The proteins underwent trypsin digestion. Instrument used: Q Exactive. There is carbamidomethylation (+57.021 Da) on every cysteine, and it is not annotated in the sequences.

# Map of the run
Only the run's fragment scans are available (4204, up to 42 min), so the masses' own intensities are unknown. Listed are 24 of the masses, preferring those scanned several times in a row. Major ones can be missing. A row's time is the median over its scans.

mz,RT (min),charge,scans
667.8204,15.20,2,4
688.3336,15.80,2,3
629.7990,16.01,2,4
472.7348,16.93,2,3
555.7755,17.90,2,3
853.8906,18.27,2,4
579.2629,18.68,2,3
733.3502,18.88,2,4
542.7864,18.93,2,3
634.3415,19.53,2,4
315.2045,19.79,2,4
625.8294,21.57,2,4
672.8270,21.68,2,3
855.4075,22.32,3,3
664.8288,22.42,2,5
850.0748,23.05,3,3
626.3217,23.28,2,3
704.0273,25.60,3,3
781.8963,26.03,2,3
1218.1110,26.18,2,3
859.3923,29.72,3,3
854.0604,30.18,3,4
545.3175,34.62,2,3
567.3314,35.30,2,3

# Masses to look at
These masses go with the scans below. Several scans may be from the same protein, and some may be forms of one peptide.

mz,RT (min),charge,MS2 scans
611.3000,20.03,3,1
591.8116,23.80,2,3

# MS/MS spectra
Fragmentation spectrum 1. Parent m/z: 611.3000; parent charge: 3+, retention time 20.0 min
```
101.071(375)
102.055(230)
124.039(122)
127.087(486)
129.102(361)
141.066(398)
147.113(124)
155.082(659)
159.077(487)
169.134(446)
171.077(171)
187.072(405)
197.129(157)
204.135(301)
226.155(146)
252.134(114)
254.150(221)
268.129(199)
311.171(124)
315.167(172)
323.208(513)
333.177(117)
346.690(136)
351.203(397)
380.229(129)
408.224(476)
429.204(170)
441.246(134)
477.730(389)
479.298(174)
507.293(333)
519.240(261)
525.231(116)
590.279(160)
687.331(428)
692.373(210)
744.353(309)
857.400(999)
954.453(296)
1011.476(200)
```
Peak identities: {"y1 +K": 147.113, "y2 +G": 204.135, "y3 +E": 333.177, "y5 +GE": 519.240, "y6 +A": 590.279, "y7 +P": 687.331, "y8 +G": 744.353, "b2 +GE": 187.072, "y1-18": 129.102, "y3-18": 315.167, "a2": 159.077, "int(PGP)": 252.134, "imm. Q": 101.071, "imm. E": 102.055}
Candidate peptides:
1. GEPGPTGIQGPPGPAGEEGK	0.90

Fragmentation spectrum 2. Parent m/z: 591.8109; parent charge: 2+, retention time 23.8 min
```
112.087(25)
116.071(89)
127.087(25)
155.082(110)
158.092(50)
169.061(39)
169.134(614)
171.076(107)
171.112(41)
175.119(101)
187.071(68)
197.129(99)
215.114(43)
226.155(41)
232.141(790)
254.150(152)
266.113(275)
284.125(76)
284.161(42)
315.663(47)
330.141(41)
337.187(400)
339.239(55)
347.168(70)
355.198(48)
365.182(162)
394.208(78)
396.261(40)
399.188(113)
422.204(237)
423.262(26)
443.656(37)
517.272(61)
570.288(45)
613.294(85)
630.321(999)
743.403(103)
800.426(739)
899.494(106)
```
Peak identities: {"y1 +R": 175.119, "y2 +G": 232.141, "y3 +D": 347.168, "y5 +GI": 517.272, "y6 +P(+15.99)": 630.321, "y6^2": 315.663, "y7 +I": 743.403, "y8 +G": 800.426, "y9 +V": 899.494, "b2 +EG": 187.071, "b3 +P": 284.125, "y1-17": 158.092, "y2-17": 215.114, "y3-17": 330.141, "y6-17": 613.294, "b2-18": 169.061, "b3-18": 266.113, "b4-18": 365.182, "b5-18": 422.204, "int(GP-28)": 127.087, "int(GP)": 155.082, "int(PV-28)": 169.134, "int(P(+15.99)G)": 171.076, "int(GI)": 171.112, "int(PV)": 197.129, "int(GPV)": 254.150, "int(GIP(+15.99))": 284.161, "int(P(+15.99)GID)": 399.188, "imm. R-17": 112.087}
Candidate peptides:
1. EGPVGIP(+15.99)GIDGR	0.45
2. EGPVGLP(+15.99)GIDGR	0.45
Mass alone cannot separate the I and L versions.
Protein: Collagen alpha-2(I) chain (COL1A2, P08123)

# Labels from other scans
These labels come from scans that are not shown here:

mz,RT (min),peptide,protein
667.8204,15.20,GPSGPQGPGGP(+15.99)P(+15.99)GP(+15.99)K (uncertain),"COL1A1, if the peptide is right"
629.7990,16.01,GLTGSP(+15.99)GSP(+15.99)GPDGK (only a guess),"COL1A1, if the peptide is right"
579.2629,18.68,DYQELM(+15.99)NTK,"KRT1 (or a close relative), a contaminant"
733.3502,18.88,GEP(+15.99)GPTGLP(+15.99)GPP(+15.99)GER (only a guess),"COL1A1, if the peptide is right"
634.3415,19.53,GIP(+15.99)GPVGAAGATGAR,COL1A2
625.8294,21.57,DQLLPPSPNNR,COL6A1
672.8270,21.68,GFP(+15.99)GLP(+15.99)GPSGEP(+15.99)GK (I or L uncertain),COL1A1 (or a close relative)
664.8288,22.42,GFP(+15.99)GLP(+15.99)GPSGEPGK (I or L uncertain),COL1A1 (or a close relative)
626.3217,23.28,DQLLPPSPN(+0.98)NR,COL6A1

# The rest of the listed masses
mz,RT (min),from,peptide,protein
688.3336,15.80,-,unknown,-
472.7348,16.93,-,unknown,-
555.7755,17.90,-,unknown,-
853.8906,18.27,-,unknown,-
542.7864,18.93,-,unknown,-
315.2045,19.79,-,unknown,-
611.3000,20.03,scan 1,GEPGPTGIQGPPGPAGEEGK,-
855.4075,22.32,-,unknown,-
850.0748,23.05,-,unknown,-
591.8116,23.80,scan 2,EGPVGIP(+15.99)GIDGR (I or L uncertain),COL1A2
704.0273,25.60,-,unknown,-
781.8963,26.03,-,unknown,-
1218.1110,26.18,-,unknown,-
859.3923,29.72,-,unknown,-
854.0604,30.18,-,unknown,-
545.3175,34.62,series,"likely an ethoxylated polymer, one of a series 44.026 Da apart in neutral mass",-
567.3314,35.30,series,"likely an ethoxylated polymer, one of a series 44.026 Da apart in neutral mass",-